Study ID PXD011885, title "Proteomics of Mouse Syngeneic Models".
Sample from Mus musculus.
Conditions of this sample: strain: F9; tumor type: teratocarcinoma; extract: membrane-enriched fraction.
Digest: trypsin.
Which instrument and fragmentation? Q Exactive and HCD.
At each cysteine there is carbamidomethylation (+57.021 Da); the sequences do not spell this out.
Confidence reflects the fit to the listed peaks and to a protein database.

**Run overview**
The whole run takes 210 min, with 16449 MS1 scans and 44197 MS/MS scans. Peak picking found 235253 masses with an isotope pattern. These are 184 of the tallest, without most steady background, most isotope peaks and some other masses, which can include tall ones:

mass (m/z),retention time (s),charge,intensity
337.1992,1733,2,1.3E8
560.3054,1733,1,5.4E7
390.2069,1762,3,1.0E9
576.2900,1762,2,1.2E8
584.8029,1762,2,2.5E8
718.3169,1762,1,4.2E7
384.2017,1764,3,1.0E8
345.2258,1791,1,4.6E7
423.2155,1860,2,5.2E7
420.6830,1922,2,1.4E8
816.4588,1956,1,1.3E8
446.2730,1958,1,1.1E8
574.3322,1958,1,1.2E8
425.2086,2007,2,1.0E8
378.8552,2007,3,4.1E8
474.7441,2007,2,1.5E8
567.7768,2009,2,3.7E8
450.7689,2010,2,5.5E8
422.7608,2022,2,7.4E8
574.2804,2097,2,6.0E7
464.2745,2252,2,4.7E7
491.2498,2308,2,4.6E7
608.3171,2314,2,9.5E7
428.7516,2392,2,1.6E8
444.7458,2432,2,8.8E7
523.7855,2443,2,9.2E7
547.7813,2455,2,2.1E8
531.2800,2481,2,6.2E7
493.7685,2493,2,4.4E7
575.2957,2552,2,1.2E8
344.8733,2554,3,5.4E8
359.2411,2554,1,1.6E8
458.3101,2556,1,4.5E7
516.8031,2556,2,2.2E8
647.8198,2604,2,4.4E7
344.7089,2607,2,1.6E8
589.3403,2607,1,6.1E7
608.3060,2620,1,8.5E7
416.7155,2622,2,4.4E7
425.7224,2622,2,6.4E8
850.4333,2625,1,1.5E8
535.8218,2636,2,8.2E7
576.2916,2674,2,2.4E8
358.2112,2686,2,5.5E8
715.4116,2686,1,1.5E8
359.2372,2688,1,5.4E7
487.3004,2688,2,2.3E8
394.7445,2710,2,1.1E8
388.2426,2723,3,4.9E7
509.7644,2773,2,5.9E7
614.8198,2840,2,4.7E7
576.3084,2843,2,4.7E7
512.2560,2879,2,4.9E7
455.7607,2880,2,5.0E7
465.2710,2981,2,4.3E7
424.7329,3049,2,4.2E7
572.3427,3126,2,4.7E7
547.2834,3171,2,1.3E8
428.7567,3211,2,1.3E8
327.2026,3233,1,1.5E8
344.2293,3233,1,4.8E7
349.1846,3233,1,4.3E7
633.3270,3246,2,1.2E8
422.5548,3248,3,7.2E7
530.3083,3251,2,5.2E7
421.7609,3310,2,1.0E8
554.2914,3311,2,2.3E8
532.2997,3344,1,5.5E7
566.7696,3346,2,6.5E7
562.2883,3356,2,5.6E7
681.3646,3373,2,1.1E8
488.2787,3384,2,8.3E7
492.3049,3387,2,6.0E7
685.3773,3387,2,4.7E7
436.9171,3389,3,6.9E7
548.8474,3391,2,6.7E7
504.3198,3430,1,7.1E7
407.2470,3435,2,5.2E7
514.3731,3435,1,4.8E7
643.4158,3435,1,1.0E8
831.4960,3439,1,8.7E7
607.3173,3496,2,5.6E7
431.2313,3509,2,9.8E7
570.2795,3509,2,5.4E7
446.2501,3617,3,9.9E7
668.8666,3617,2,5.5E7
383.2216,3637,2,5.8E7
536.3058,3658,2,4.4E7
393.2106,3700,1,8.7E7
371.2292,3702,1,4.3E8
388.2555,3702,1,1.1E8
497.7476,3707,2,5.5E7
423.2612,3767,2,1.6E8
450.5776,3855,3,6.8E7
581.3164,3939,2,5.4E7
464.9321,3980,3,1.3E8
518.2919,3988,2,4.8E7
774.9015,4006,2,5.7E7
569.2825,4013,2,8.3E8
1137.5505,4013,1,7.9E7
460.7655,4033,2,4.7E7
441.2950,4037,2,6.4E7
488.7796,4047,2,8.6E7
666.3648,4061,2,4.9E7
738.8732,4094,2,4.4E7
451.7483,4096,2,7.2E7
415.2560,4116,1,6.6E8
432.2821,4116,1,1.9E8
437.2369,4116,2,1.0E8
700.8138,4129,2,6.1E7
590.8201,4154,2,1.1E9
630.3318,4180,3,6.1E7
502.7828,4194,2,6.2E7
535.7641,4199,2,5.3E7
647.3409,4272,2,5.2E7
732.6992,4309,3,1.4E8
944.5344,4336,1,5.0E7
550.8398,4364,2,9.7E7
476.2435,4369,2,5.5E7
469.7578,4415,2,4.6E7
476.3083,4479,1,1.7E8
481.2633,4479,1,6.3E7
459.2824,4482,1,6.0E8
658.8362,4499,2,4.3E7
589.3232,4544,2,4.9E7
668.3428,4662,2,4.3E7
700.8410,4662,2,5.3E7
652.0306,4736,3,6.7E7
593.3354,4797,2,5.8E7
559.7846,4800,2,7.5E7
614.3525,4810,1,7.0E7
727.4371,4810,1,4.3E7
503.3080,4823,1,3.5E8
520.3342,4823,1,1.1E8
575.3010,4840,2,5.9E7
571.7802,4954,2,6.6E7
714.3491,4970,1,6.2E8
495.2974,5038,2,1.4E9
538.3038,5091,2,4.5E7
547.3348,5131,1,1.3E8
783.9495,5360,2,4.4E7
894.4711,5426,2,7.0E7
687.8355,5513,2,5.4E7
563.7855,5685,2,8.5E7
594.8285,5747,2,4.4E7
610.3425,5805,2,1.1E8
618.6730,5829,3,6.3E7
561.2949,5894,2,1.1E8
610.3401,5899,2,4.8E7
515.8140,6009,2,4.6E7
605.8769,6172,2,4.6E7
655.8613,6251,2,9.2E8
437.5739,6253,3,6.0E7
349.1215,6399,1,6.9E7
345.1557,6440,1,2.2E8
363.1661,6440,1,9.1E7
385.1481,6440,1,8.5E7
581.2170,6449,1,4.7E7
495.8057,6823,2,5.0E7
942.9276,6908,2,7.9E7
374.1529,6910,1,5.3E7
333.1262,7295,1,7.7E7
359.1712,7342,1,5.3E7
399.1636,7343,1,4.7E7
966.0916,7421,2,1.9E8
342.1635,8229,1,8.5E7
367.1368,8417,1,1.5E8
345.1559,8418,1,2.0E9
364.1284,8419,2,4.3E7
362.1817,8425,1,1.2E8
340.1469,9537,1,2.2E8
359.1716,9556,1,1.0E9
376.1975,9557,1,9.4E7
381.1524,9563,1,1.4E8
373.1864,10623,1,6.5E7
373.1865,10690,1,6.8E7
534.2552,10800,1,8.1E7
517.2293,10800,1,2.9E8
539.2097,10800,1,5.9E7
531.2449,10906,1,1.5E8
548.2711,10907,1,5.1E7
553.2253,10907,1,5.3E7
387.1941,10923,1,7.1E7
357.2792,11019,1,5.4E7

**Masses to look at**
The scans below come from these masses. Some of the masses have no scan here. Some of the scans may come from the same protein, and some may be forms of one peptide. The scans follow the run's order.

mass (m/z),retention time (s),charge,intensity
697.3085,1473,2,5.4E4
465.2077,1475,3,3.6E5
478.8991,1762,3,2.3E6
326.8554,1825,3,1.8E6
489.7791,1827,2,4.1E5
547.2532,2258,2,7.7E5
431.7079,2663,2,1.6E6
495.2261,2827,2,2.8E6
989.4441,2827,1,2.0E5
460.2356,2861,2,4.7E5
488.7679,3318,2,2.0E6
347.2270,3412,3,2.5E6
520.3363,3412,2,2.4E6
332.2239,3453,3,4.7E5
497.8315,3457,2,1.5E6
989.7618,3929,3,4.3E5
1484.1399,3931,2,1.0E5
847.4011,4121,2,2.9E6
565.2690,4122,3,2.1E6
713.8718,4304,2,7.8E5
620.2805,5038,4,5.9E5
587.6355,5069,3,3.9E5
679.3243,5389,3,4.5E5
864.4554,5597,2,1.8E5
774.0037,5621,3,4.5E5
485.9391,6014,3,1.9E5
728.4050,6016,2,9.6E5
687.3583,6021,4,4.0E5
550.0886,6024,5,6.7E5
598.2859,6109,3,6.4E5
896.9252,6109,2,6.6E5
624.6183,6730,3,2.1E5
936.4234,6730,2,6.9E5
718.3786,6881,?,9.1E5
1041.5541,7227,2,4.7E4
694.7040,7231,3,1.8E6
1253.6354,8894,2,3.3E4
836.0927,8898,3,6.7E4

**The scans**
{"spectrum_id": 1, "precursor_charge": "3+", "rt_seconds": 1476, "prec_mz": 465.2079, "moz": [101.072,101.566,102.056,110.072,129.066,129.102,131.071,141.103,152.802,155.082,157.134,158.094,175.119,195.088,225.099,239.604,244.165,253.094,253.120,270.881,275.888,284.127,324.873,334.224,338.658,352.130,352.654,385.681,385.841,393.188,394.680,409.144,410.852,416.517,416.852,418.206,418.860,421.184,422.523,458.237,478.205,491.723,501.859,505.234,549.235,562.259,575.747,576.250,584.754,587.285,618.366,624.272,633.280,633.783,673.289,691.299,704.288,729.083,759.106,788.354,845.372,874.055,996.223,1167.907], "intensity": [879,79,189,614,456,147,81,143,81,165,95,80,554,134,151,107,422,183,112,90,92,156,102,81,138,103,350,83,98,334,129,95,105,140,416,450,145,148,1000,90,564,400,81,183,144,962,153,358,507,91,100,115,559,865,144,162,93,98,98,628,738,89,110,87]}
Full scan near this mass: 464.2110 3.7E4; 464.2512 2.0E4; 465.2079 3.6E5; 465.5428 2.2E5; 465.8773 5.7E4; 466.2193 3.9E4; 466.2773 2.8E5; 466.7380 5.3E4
Peak identities: y1 +R at 175.12 | y4 +GGE at 418.21 | y5 +S at 505.23 | y5++ at 253.12 | y6 +G at 562.26 | y7 +E at 691.30 | y8 +P at 788.35 | y8++ at 394.68 | y9 +G at 845.37 | y10++ +H at 491.72 | y12++ +AD at 584.75 | y13++ +P at 633.28 | y13+++ at 422.52 | b2 +GA at 129.07 | b6 at 549.24 | y1-NH3 at 158.09 | y7-H2O at 673.29 | y8-H2O++ at 385.68 | y12-H2O++ at 575.75 | y13-H2O++ at 624.27 | a2 at 101.07 | internal-GP at 155.08 | internal-HG at 195.09 | internal-DH-CO at 225.10 | internal-DH at 253.09 | internal-PAD at 284.13 | internal-PADH at 421.18 | internal-PADHG at 478.21 | immonium E at 102.06 | immonium H at 110.07 | y13++ isotope at 633.78
Top candidate: GAPADHGPEGSGGER [very strong]
Source protein: Translocation protein SEC62 (Sec62, Q8BU14)

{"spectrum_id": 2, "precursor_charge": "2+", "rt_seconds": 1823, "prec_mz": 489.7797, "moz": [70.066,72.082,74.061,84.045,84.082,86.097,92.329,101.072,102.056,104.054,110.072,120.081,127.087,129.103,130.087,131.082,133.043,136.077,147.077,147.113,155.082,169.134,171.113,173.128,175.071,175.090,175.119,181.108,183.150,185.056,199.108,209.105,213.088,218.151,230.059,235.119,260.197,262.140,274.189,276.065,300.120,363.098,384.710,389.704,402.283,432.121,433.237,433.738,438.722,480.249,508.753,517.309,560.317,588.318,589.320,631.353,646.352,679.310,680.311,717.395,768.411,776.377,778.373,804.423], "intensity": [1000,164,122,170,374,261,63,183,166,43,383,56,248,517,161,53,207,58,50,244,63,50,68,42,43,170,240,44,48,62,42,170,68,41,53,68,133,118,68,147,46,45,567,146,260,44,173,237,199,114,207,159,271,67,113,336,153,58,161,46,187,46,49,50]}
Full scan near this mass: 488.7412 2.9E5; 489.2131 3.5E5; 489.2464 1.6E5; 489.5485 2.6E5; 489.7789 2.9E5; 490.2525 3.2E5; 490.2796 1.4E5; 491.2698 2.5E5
Peak identities: y1 +R at 175.12 | y2 +V at 274.19 | y5 +GTQ at 560.32 | y6 +A at 631.35 | y7 +H at 768.41 | y7++ at 384.71 | y8++ +P at 433.24 | a2 at 183.15 | immonium P at 70.07 | immonium V at 72.08 | immonium T at 74.06 | immonium Q-NH3 at 84.05 | immonium L/I at 86.10 | immonium Q at 101.07 | immonium H at 110.07
Top candidate: LPHAGTQVR [very strong]
Source protein: Integrin alpha-6 (Itga6, Q61739)
Probably mixed in: CDSSPDSAEDVRK, charge 3, m/z 489.21; its peaks: y1 at 147.11 | b2 at 276.07 | b3 at 363.10 | y3 at 402.28 | y4 at 517.31 | y5 at 646.35 | y6 at 717.40 | y7 at 804.42

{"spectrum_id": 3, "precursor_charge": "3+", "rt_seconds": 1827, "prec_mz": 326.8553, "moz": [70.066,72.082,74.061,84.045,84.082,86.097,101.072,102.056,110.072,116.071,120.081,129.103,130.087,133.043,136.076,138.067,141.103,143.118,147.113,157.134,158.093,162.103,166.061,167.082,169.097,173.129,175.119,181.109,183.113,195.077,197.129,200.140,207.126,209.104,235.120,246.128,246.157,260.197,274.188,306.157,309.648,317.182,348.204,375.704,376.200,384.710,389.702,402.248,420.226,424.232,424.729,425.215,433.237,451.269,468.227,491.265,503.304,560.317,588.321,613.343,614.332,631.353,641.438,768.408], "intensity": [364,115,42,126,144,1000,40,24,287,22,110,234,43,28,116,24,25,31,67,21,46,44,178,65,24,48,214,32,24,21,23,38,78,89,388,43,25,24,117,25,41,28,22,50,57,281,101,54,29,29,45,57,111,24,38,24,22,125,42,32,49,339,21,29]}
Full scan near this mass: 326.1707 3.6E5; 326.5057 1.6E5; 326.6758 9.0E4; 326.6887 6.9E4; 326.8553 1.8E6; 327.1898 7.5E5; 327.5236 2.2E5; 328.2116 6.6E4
The same neutral mass as scan 2, at another charge and at about the same time. The peaks in common include scan 2's y1, y2, y5, y6, y7, y7++ and y8++.
Peak identities: y1 +R at 175.12 | y2 +V at 274.19 | y3 +Q at 402.25 | y5 +GT at 560.32 | y6 +A at 631.35 | y7 +H at 768.41 | y7++ at 384.71 | y8++ +P at 433.24 | b3 +LPH at 348.20 | y1-NH3 at 158.09 | y6-H2O at 613.34 | y6-NH3 at 614.33 | y7-H2O++ at 375.70 | y7-NH3++ at 376.20 | y8-H2O++ at 424.23 | internal-HA-CO at 181.11 | internal-PH-CO at 207.13 | internal-HA at 209.10 | internal-PH at 235.12 | internal-PHA at 306.16 | immonium P at 70.07 | immonium V at 72.08 | immonium T at 74.06 | immonium Q-NH3 at 84.05 | immonium L/I at 86.10 | immonium Q at 101.07 | immonium H at 110.07
Top candidate: LPHAGTQVR [very strong]
Source protein: Integrin alpha-6 (Itga6, Q61739)

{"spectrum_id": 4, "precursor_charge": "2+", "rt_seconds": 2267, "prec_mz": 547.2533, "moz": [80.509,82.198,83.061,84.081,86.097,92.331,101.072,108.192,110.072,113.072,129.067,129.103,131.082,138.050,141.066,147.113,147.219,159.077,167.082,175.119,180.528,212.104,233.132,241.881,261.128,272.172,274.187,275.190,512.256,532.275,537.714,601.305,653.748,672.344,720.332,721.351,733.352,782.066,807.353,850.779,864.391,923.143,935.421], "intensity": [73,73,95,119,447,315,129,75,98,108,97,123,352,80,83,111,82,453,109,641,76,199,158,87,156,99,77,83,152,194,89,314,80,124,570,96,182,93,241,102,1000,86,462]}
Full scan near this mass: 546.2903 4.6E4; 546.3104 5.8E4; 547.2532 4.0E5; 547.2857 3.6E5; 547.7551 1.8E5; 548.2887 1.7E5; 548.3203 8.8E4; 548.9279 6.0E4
Peak identities: y1 +R at 175.12 | y2 +V at 274.19 | y4 +EE at 532.28 | y6 +GM at 720.33 | y7 +S at 807.35 | y8 +G at 864.39 | y9 +A at 935.42 | b2 +AS at 159.08 | b2-H2O at 141.07 | b3-H2O at 212.10 | a2 at 131.08 | internal-AG-CO at 101.07 | internal-AG at 129.07
Top candidate: ASAGSGMEEVR [very strong]
Source protein: Transmembrane protein 47 (Tmem47, Q9JJG6)

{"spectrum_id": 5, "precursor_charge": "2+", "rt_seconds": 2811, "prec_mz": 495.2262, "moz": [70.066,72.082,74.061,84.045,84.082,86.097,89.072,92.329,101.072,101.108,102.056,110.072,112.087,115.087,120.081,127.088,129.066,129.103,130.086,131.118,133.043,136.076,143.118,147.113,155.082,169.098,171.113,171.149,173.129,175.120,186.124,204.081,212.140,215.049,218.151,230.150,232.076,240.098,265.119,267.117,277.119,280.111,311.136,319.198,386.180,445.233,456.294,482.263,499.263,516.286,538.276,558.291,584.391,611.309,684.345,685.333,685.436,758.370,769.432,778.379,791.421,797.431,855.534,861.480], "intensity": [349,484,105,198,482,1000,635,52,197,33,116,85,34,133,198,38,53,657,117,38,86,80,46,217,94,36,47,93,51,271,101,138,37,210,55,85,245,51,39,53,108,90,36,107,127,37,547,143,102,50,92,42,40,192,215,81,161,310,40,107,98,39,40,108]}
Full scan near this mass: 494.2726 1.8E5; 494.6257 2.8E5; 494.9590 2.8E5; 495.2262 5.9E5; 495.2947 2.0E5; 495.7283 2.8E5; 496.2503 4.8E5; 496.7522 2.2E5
Peak identities: y1 +K at 147.11 | y2 +A at 218.15 | y3 +T at 319.20 | y4 +Y at 482.26 | y5 +E at 611.31 | y6 +F at 758.37 | b2 +AC at 232.08 | y1-H2O at 129.10 | y1-NH3 at 130.09 | a2 at 204.08 | immonium T at 74.06 | immonium E-H2O at 84.05 | immonium K-NH3 at 84.08 | immonium K at 101.11 | immonium E at 102.06 | immonium F at 120.08 | immonium C(cam) at 133.04 | immonium Y at 136.08
Top candidate: ACFEYTAK [very strong]
Source protein: Integrin alpha-6 (Itga6, Q61739)

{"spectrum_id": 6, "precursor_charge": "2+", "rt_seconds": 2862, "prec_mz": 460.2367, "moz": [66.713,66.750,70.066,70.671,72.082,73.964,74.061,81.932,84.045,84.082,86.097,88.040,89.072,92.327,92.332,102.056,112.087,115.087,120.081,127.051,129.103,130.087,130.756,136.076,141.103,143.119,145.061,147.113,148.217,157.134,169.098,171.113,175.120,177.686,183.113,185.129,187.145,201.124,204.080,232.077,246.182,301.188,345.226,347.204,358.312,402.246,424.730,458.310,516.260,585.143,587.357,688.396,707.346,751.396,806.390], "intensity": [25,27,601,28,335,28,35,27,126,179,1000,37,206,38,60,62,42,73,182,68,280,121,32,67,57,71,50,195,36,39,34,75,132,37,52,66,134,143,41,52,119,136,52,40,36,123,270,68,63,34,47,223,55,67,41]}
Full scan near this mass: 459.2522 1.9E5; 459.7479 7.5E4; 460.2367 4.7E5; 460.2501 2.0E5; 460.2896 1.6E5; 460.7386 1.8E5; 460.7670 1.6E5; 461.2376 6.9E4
Peak identities: y1 +R at 175.12 | y3 +GI at 345.23 | y4 +L at 458.31 | y5 +E at 587.36 | y6 +T at 688.40 | b2 +AC at 232.08 | a2 at 204.08 | immonium T at 74.06 | immonium E-H2O at 84.05 | immonium L/I at 86.10 | immonium E at 102.06 | immonium R-NH3 at 112.09
Top candidate: ACTELGIR [moderate]
Source protein: Pyruvate carboxylase, mitochondrial (Pc, Q05920), if the peptide is right

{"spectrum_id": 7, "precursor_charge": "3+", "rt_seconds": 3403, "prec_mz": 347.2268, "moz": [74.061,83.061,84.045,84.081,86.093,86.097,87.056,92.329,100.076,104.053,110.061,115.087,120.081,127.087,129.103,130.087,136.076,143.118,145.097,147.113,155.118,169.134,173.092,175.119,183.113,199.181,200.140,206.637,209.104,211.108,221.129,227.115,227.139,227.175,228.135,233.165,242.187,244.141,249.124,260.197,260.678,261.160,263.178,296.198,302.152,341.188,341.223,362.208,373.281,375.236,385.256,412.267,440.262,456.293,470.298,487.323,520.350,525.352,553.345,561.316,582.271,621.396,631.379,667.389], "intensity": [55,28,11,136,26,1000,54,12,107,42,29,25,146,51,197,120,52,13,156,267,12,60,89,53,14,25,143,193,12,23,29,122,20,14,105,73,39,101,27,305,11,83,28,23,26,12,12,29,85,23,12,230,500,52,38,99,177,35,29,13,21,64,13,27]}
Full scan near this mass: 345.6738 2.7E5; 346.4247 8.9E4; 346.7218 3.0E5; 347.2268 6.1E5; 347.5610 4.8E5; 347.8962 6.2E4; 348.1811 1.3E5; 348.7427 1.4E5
Peak identities: y1 +K at 147.11 | y1++ at 74.06 | y2 +L at 260.20 | y3 +I at 373.28 | y4 +N at 487.32 | b2 +SR at 244.14 | b4 +PV at 440.26 | b5 +I at 553.35 | b6 +N at 667.39 | y1-H2O at 129.10 | y1-NH3 at 130.09 | y2-H2O at 242.19 | y4-NH3 at 470.30 | b2-NH3 at 227.12 | a4 at 412.27 | a5 at 525.35 | parent-H2O+++ at 341.22 | internal-IL-CO at 199.18 | internal-IN-CO at 200.14 | internal-IL at 227.18 | internal-IN at 228.14 | immonium K-NH3 at 84.08 | immonium L/I at 86.10 | immonium N at 87.06
Top candidate: SRPVINILK [very strong]
Source protein: Integrin alpha-6 (Itga6, Q61739)

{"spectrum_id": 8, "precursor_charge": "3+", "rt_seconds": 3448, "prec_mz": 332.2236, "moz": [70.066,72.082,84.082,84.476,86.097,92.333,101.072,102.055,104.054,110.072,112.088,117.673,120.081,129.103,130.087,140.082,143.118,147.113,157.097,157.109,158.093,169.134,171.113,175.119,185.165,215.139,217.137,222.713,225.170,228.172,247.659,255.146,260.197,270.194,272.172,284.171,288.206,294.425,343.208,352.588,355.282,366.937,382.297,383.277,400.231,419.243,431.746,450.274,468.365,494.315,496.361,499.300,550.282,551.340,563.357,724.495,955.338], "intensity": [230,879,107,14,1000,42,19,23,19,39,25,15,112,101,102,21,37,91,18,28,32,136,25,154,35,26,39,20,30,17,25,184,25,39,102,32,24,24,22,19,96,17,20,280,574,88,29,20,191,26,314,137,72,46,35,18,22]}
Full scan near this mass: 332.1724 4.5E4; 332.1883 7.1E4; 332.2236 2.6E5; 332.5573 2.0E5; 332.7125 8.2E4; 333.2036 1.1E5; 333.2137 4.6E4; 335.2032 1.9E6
Peak identities: y1 +R at 175.12 | y2 +P at 272.17 | y3 +A at 343.21 | y4 +G at 400.23 | y5 +V at 499.30 | b2 +RL at 270.19 | b3 +L at 383.28 | b4 +L at 496.36 | y1-H2O at 157.11 | y1-NH3 at 158.09 | y2-NH3 at 255.15 | a3 at 355.28 | a4 at 468.37 | internal-VG-CO at 129.10 | internal-VG at 157.10 | immonium P at 70.07 | immonium V at 72.08 | immonium L/I at 86.10 | immonium R-NH3 at 112.09
Top candidate: RLLLVGAPR [very strong]
Source protein: Integrin alpha-6 (Itga6, Q61739)

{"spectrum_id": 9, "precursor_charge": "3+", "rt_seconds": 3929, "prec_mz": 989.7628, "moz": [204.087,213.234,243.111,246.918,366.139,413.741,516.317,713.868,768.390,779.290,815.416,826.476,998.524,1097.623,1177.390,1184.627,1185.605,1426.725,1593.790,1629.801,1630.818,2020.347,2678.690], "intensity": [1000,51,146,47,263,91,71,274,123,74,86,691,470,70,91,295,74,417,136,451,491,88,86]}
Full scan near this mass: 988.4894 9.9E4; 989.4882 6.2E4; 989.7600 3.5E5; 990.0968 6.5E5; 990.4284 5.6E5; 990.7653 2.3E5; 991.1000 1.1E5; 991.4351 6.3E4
Peak identities: y4 at 516.32 | y7 +PNV at 826.48 | y7++ at 413.74 | y9 +GD at 998.52 | y11 +SV at 1184.63 | b2 +NQ at 243.11 | HexNAc oxonium at 204.09 | HexHexNAc oxonium at 366.14 | Y0++ at 713.87 | Y1++ at 815.42 | Y0 at 1426.73 | Y1 at 1629.80 | Y1 isotope at 1630.82
Top candidate: N[+1540.5285]QSVGDPNVDLIR [strong]
Source protein: Lysosome membrane protein 2 (Scarb2, O35114)

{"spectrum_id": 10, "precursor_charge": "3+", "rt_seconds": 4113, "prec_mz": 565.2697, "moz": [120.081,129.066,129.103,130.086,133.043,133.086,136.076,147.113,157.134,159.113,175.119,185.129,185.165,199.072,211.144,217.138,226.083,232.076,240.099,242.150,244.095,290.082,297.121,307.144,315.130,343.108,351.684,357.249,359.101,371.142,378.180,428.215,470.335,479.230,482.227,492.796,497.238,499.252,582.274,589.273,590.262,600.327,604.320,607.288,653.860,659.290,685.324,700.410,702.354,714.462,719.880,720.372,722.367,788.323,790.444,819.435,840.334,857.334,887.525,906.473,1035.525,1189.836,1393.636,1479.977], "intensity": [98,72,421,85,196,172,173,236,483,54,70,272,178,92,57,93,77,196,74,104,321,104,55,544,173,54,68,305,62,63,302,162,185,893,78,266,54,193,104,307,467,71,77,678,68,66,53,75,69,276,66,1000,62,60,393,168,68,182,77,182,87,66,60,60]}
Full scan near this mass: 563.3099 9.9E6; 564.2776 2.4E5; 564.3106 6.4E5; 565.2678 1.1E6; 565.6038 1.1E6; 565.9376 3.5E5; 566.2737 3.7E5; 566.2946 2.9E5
Peak identities: y1 +K at 147.11 | y2 +C at 307.14 | y3 +A at 378.18 | y4 +T at 479.23 | y5 +Q at 607.29 | y6 +I at 720.37 | y7 +V at 819.44 | y8 +S at 906.47 | y9 +E at 1035.53 | b2 +AL at 185.13 | b4 +NE at 428.22 | b5 +A at 499.25 | b7 +CE at 788.32 | y1-H2O at 129.10 | y1-NH3 at 130.09 | y5-H2O at 589.27 | y5-NH3 at 590.26 | y6-H2O++ at 351.68 | b5-NH3 at 482.23 | a2 at 157.13 | internal-NE-H2O at 226.08 | internal-AC at 232.08 | internal-IQ at 242.15 | internal-NE at 244.10 | internal-CE at 290.08 | internal-NEA-H2O at 297.12 | internal-NEA at 315.13 | immonium C(cam) at 133.04
Top candidate: ALNEACESVIQTACK [very strong]
Source protein: Golgi apparatus protein 1 (Glg1, Q61543)

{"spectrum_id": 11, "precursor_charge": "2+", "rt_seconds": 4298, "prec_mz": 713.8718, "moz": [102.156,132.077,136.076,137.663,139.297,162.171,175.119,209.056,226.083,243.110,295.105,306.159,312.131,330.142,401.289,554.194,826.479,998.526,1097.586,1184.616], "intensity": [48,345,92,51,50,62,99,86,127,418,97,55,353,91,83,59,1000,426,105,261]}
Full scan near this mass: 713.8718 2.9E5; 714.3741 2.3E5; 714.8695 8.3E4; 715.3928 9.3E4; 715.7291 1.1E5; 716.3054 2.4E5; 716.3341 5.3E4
Peak identities: y1 +R at 175.12 | y3 +LI at 401.29 | y7 at 826.48 | y9 +GD at 998.53 | y10 +V at 1097.59 | y11 +S at 1184.62 | b2 +NQ at 243.11 | b3 +S at 330.14 | b2-NH3 at 226.08 | b3-H2O at 312.13
Top candidate: NQSVGDPNVDLIR [very strong]
Source protein: Lysosome membrane protein 2 (Scarb2, O35114)

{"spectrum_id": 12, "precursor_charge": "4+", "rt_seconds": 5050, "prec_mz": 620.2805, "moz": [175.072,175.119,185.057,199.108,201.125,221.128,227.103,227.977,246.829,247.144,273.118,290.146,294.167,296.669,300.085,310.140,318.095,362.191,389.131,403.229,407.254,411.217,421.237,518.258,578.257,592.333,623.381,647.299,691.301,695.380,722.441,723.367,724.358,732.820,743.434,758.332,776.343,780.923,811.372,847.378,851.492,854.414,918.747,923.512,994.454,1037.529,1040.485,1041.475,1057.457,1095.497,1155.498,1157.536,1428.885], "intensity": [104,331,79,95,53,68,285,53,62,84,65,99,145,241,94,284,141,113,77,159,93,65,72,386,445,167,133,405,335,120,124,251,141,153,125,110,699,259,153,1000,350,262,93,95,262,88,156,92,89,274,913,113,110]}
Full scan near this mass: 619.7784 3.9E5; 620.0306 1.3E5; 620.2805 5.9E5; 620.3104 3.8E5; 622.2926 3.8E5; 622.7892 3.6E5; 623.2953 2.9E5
Peak identities: y1 +R at 175.12 | y2 +D at 290.15 | y3 +I at 403.23 | y4 +D at 518.26 | y5 +E at 647.30 | y6 +E at 776.34 | y7 +A at 847.38 | y8 +F at 994.45 | y9 +T at 1095.50 | b2 +RH at 294.17 | b3 +L at 407.25 | b5 +AN at 592.33 | b5++ at 296.67 | b6 +M at 723.37 | b6++ at 362.19 | b7 +M at 854.41 | b9 +GE at 1040.49 | b10 +D at 1155.50 | b10++ at 578.26 | b12++ +PE at 691.30 | y2-NH3 at 273.12 | y6-H2O at 758.33 | b13-H2O++ at 732.82 | a6 at 695.38 | internal-PE-CO at 199.11 | internal-PE at 227.10
Top candidate: RHLANMMGEDPETFAEEDIDR with an M+2 precursor [very strong]
Source protein: Small ribosomal subunit protein uS9m (Mrps9, Q9D7N3)

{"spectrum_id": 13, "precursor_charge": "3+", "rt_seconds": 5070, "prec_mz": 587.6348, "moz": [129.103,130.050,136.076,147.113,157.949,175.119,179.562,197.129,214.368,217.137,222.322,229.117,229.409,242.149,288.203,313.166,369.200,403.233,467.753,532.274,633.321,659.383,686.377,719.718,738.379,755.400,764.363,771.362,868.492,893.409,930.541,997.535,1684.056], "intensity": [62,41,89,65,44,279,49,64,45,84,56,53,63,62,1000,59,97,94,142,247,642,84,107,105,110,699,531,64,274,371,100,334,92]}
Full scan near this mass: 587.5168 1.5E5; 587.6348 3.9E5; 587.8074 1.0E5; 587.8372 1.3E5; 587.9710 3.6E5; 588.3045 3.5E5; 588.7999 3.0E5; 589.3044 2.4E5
Peak identities: y1 +R at 175.12 | y2 +I at 288.20 | y3 +D at 403.23 | y4 +E at 532.27 | y5 +T at 633.32 | y6 +M at 764.36 | y7 +E at 893.41 | b2 +QL at 242.15 | b6 at 755.40 | b7 +L at 868.49 | b8 +E at 997.54 | b6-NH3 at 738.38 | b6-H2O++ at 369.20 | internal-VE at 229.12
Top candidate: QLRVEELEMTEDIR [very strong]
Source protein: Golgi apparatus protein 1 (Glg1, Q61543)

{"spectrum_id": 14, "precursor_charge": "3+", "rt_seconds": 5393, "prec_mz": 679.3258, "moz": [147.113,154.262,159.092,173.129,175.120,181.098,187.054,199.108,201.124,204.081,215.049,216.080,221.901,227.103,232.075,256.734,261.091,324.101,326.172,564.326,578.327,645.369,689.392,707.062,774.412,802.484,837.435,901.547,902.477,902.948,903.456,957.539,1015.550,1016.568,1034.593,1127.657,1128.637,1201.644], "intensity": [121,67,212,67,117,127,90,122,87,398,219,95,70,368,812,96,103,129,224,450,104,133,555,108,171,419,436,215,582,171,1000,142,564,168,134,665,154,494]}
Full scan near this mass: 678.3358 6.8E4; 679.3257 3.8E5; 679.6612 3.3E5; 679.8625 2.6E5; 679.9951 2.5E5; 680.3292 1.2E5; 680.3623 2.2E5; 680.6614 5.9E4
Peak identities: y1 +K at 147.11 | y5 at 645.37 | y6 +E at 774.41 | y7 +Q at 902.48 | y8 +L at 1015.55 | y9 +W at 1201.64 | y13++ at 837.44 | y14++ +M at 902.95 | b2 +AC at 232.08 | a2 at 204.08 | internal-ME at 261.09 | immonium W at 159.09
Top candidate: ACMEETLWLQENIRDK [very strong]
Source protein: Integrin alpha-6 (Itga6, Q61739)

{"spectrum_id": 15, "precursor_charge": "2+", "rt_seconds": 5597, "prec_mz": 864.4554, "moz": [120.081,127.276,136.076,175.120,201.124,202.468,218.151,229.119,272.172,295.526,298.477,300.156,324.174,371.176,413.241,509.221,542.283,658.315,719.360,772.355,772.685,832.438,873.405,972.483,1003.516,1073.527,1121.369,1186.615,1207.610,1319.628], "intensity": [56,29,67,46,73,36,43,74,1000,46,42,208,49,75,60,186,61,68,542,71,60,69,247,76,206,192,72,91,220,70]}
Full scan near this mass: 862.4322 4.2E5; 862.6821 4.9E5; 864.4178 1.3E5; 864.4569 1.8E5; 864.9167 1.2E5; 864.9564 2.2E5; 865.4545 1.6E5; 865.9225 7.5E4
Peak identities: y1 +R at 175.12 | y2 +P at 272.17 | y6 at 658.32 | y7 +N at 772.36 | y8 +T at 873.41 | y9 +V at 972.48 | y10 +T at 1073.53 | y11 +I at 1186.62 | b2 +DI at 229.12 | b3 +A at 300.16 | b4 +L at 413.24 | b5 +E at 542.28 | a2 at 201.12
Top candidate: DIALEITVTNSPSDPR [strong]
Source protein: Integrin alpha-6 (Itga6, Q61739)
Probably mixed in: YTQQGFGNLPICMAK, charge 2, m/z 864.41; its peaks: y2 at 218.15 | y4 at 509.22 | y6 at 719.36 | y7 at 832.44 | y9 at 1003.52

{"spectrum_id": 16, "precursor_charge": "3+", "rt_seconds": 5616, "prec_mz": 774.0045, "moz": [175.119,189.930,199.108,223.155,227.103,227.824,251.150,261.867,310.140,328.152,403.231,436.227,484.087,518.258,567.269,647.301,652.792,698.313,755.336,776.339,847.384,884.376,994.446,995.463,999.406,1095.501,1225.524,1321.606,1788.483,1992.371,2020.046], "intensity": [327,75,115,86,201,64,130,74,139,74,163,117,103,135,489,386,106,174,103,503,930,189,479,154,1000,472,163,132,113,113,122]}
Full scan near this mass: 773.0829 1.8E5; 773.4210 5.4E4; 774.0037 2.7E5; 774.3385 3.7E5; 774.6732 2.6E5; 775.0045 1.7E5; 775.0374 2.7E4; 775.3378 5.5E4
Peak identities: y1 +R at 175.12 | y3 +ID at 403.23 | y4 +D at 518.26 | y5 +E at 647.30 | y6 +E at 776.34 | y7 +A at 847.38 | y8 +F at 994.45 | y9 +T at 1095.50 | y11 +PE at 1321.61 | b2 +HL at 251.15 | b4 +AN at 436.23 | b5 +M at 567.27 | b6 +M at 698.31 | b7 +G at 755.34 | b8 +E at 884.38 | b9 +D at 999.41 | y11-NH3++ at 652.79 | a2 at 223.16 | internal-PE-CO at 199.11 | internal-PE at 227.10 | internal-PET-H2O at 310.14 | internal-PET at 328.15
Top candidate: HLANMMGEDPETFAEEDIDR [very strong]
Source protein: Small ribosomal subunit protein uS9m (Mrps9, Q9D7N3)

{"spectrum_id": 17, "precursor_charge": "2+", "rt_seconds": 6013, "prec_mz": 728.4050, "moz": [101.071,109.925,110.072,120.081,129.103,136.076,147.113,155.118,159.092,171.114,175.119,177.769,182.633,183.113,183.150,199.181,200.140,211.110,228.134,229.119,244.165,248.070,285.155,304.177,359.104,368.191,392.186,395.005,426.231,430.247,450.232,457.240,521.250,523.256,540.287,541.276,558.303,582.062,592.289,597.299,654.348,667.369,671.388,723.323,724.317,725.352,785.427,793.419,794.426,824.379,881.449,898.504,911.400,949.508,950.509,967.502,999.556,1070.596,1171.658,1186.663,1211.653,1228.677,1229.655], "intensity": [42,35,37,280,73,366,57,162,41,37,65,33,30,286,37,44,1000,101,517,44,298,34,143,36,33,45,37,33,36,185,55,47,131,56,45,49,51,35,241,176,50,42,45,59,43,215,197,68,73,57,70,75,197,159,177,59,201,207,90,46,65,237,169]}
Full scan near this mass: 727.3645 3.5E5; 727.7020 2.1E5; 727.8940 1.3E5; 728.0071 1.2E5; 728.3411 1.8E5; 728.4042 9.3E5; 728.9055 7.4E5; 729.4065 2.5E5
Peak identities: y1 +K at 147.11 | y2 +P at 244.17 | y3 +W at 430.25 | y4 +Q at 558.30 | y5 +I at 671.39 | y8 +TLN at 999.56 | y9 +A at 1070.60 | y10 +T at 1171.66 | y11 +G at 1228.68 | b2 +NL at 228.13 | b3 +G at 285.16 | b5 +TA at 457.24 | b9 at 898.50 | y1-H2O at 129.10 | y4-NH3 at 541.28 | y11-NH3 at 1211.65 | b2-NH3 at 211.11 | b4-H2O at 368.19 | b7-NH3 at 654.35 | a2 at 200.14 | internal-LG at 171.11 | immonium Q at 101.07 | immonium W at 159.09
Top candidate: NLGTATLNIQWPK [very strong]
Source protein: Integrin alpha-6 (Itga6, Q61739)

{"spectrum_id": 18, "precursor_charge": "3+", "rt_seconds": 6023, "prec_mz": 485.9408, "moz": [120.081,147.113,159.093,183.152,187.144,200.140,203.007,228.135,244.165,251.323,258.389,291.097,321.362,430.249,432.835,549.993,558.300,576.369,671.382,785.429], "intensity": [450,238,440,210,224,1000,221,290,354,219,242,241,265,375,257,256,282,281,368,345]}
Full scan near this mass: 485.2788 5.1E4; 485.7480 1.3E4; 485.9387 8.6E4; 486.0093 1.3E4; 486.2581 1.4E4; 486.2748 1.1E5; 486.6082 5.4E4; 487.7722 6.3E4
Same neutral mass as scan 17, in a different charge state and at about the same time. Shared peaks include scan 17's b2, y1, y2, y3 and y4.
Peak identities: y1 +K at 147.11 | y2 +P at 244.17 | y3 +W at 430.25 | y4 +Q at 558.30 | b2 +NL at 228.14 | b7 at 671.38 | b8 +N at 785.43 | a2 at 200.14 | immonium W at 159.09
Top candidate: NLGTATLNIQWPK [very strong]
Source protein: Integrin alpha-6 (Itga6, Q61739)

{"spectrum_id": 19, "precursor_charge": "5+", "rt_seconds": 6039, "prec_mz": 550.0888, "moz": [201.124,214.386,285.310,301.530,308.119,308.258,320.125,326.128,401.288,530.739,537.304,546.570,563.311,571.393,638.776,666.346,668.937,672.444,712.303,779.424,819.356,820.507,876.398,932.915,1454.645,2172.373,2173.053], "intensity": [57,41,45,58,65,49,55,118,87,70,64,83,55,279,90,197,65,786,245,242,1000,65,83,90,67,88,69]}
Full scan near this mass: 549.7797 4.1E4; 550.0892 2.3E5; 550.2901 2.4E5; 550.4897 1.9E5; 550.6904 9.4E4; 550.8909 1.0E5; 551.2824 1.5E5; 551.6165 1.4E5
Peak identities: y3 +ILR at 401.29 | y5 +GI at 571.39 | y6 +T at 672.44 | b3 +GMH at 326.13 | b9++ at 530.74 | b11++ +ES at 638.78 | b12++ +F at 712.30 | b14++ +VD at 819.36 | b14+++ at 546.57 | b16++ +IN at 932.92 | b3-H2O at 308.12
Top candidate: GMHPNKEEHESFVDINPLTGIILR [strong]
Source protein: Lysosome membrane protein 2 (Scarb2, O35114)

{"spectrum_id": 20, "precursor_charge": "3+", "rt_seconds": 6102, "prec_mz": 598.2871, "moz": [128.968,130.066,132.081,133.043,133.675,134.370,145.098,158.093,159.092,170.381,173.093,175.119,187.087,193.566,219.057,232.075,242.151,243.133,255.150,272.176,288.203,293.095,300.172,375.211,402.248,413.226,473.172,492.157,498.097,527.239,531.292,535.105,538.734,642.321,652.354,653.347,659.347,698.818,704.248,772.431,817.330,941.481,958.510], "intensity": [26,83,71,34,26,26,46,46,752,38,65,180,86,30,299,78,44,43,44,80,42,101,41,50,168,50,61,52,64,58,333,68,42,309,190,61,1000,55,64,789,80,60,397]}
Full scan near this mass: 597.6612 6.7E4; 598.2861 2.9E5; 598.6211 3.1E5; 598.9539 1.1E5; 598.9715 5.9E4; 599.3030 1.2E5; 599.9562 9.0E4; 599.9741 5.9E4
Compared with scan 14, the neutral mass is about 243.12 Da lighter. Recurring here: scan 14's b2. Shifted by that mass: that scan's y5 to 402.25 (y3 here), y6 to 531.29 (y4 here), y7 to 659.35 (y5 here), y8 to 772.43 (y6 here), y9 to 958.51 (y7 here).
Peak identities: y1 +R at 175.12 | y2 +I at 288.20 | y3 +N at 402.25 | y4 +E at 531.29 | y5 +Q at 659.35 | y6 +L at 772.43 | y7 +W at 958.51 | b2 +AC at 232.08 | b4 +ME at 492.16 | y1-NH3 at 158.09 | y5-NH3 at 642.32 | y7-NH3 at 941.48 | internal-LQ at 242.15 | internal-LW-CO at 272.18 | internal-LW at 300.17 | immonium C(cam) at 133.04 | immonium W at 159.09
Top candidate: ACMEETLWLQENIR [very strong]
Source protein: Integrin alpha-6 (Itga6, Q61739)

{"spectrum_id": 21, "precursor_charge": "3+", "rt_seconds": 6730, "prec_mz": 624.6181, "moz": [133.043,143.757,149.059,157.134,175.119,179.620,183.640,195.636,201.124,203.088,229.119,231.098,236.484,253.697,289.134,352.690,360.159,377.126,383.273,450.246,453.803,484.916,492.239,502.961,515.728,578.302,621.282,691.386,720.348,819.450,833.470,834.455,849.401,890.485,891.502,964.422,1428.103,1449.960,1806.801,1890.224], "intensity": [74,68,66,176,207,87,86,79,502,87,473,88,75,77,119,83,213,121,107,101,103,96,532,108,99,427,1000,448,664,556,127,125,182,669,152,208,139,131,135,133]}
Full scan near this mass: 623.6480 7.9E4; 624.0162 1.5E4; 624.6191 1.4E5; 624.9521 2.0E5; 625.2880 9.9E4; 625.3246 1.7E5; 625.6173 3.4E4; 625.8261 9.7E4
Peak identities: y1 +R at 175.12 | y3 +WM at 492.24 | y4 +E at 621.28 | y5 +V at 720.35 | y6 +E at 849.40 | y7 +D at 964.42 | y2-NH3 at 289.13 | a2 at 157.13 | immonium C(cam) at 133.04
Top candidate: ALCSFVTEDEVEWMR [strong]
Source protein: Small ribosomal subunit protein uS9m (Mrps9, Q9D7N3)

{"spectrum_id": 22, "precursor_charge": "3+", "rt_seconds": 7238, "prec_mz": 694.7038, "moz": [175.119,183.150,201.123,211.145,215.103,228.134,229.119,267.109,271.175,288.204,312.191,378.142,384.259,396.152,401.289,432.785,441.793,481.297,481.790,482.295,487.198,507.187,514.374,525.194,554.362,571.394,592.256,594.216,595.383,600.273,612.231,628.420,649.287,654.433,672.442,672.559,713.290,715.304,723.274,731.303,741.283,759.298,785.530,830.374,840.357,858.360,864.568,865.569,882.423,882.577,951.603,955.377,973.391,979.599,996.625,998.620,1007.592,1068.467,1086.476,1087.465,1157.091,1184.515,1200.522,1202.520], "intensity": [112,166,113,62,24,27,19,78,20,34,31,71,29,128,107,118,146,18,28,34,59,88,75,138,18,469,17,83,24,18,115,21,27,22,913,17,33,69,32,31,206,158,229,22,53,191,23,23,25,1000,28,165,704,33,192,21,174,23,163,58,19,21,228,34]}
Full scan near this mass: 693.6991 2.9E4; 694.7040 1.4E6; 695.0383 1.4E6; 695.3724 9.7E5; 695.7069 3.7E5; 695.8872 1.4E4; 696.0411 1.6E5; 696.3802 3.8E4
Against scan 19, this peptide measures about 664.32 Da lighter. The peaks in common include that scan's y3, y5 and y6. Shifted by that mass, divided by the ion's charge: scan 19's b14++ to 487.20 (b8++ here).
Peak identities: y1 +R at 175.12 | y2 +L at 288.20 | y3 +I at 401.29 | y4 +I at 514.37 | y5 +G at 571.39 | y6 +T at 672.44 | y7 +L at 785.53 | y8 +P at 882.58 | y8++ at 441.79 | y9 +N at 996.63 | b3 +EEH at 396.15 | b4 +E at 525.19 | b5 +S at 612.23 | b6 +F at 759.30 | b7 +V at 858.36 | b8 +D at 973.39 | b8++ at 487.20 | b9 +I at 1086.48 | b10 +N at 1200.52 | b11++ +P at 649.29 | y2-NH3 at 271.18 | y3-NH3 at 384.26 | y5-NH3 at 554.36 | y6-H2O at 654.43 | y8-H2O at 864.57 | y8-H2O++ at 432.79 | y9-NH3 at 979.60 | b3-H2O at 378.14 | b4-H2O at 507.19 | b5-H2O at 594.22 | b6-H2O at 741.28 | b7-H2O at 840.36 | b8-H2O at 955.38 | b9-H2O at 1068.47 | b10-NH3++ at 592.26 | a6 at 731.30 | a7 at 830.37 | internal-PL-CO at 183.15 | internal-DI-CO at 201.12 | internal-PL at 211.15 | internal-VD at 215.10 | internal-IN at 228.13 | internal-DI at 229.12 | internal-EH at 267.11 | internal-PLT at 312.19 | internal-PLTGI at 482.30 | internal-PLTGII at 595.38 | y8-H2O isotope at 865.57
Top candidate: EEHESFVDINPLTGIILR [very strong]
Source protein: Lysosome membrane protein 2 (Scarb2, O35114)

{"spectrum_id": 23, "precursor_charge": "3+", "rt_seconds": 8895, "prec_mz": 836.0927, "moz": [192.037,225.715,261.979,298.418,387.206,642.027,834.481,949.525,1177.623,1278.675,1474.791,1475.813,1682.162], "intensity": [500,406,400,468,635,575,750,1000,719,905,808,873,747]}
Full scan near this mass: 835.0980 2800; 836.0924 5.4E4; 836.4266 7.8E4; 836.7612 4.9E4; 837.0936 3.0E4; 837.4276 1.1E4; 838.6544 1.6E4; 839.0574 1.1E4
Peak identities: y7 at 834.48 | y10 +DLD at 1177.62 | y11 +T at 1278.68 | y13 +PV at 1474.79 | b3 +CLI at 387.21
Top candidate: CLIAEVWCPVTDLDSIQFALR [strong]
Source protein: V-type proton ATPase 116 kDa subunit a 1 (Atp6v0a1, Q9Z1G4)

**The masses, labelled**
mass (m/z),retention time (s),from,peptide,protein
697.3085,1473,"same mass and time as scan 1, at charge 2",GAPADHGPEGSGGER,Sec62
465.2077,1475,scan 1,GAPADHGPEGSGGER,Sec62
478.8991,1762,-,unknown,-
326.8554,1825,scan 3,LPHAGTQVR,Itga6
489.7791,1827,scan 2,LPHAGTQVR,Itga6
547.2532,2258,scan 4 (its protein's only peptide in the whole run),ASAGSGMEEVR,Tmem47 (rests on one peptide)
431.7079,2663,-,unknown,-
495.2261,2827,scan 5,ACFEYTAK,Itga6
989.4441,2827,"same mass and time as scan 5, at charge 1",ACFEYTAK,Itga6
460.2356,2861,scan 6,ACTELGIR (uncertain),"Pc, if the peptide is right"
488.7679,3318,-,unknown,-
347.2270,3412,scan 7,SRPVINILK,Itga6
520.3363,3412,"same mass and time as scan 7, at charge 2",SRPVINILK,Itga6
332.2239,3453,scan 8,RLLLVGAPR,Itga6
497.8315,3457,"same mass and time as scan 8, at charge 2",RLLLVGAPR,Itga6
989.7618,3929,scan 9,N[+1540.5285]QSVGDPNVDLIR,Scarb2
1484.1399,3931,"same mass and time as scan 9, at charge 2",N[+1540.5285]QSVGDPNVDLIR,Scarb2
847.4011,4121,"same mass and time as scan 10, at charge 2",ALNEACESVIQTACK,Glg1
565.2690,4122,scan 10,ALNEACESVIQTACK,Glg1
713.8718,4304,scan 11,NQSVGDPNVDLIR,Scarb2
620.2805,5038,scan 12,RHLANMMGEDPETFAEEDIDR with an M+2 precursor,Mrps9
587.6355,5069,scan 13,QLRVEELEMTEDIR,Glg1
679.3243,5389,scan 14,ACMEETLWLQENIRDK,Itga6
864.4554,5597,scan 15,DIALEITVTNSPSDPR,Itga6
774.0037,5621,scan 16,HLANMMGEDPETFAEEDIDR,Mrps9
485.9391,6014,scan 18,NLGTATLNIQWPK,Itga6
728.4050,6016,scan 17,NLGTATLNIQWPK,Itga6
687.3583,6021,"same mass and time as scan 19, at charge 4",GMHPNKEEHESFVDINPLTGIILR,Scarb2
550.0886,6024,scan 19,GMHPNKEEHESFVDINPLTGIILR,Scarb2
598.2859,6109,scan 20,ACMEETLWLQENIR,Itga6
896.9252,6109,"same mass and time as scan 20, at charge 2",ACMEETLWLQENIR,Itga6
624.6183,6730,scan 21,ALCSFVTEDEVEWMR,Mrps9
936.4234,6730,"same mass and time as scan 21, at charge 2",ALCSFVTEDEVEWMR,Mrps9
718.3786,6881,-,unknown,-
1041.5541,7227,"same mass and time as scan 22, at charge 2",EEHESFVDINPLTGIILR,Scarb2
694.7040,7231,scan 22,EEHESFVDINPLTGIILR,Scarb2
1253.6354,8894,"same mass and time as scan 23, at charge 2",CLIAEVWCPVTDLDSIQFALR,Atp6v0a1
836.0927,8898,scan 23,CLIAEVWCPVTDLDSIQFALR,Atp6v0a1

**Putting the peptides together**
- Scans 2, 3, 5, 7, 8, 14, 15, 17, 18 and 20: 8 peptides of Integrin alpha-6 (Itga6, Q61739). These scans cover residues 60-68, 464-472, 501-508, 561-576, 671-686, 845-857 and 990-998 of its 1091 residues.
- Scans 9, 11, 19 and 22: 3 peptides of Lysosome membrane protein 2 (Scarb2, O35114). These scans cover residues 122-134 and 355-378 of its 478 residues.
- Scans 10 and 13: 2 peptides of Golgi apparatus protein 1 (Glg1, Q61543). These scans cover residues 498-512 and 800-813 of its 1175 residues.
- Scans 12, 16 and 21: 3 peptides of Small ribosomal subunit protein uS9m (Mrps9, Q9D7N3). These scans cover residues 86-106 and 345-359 of its 390 residues.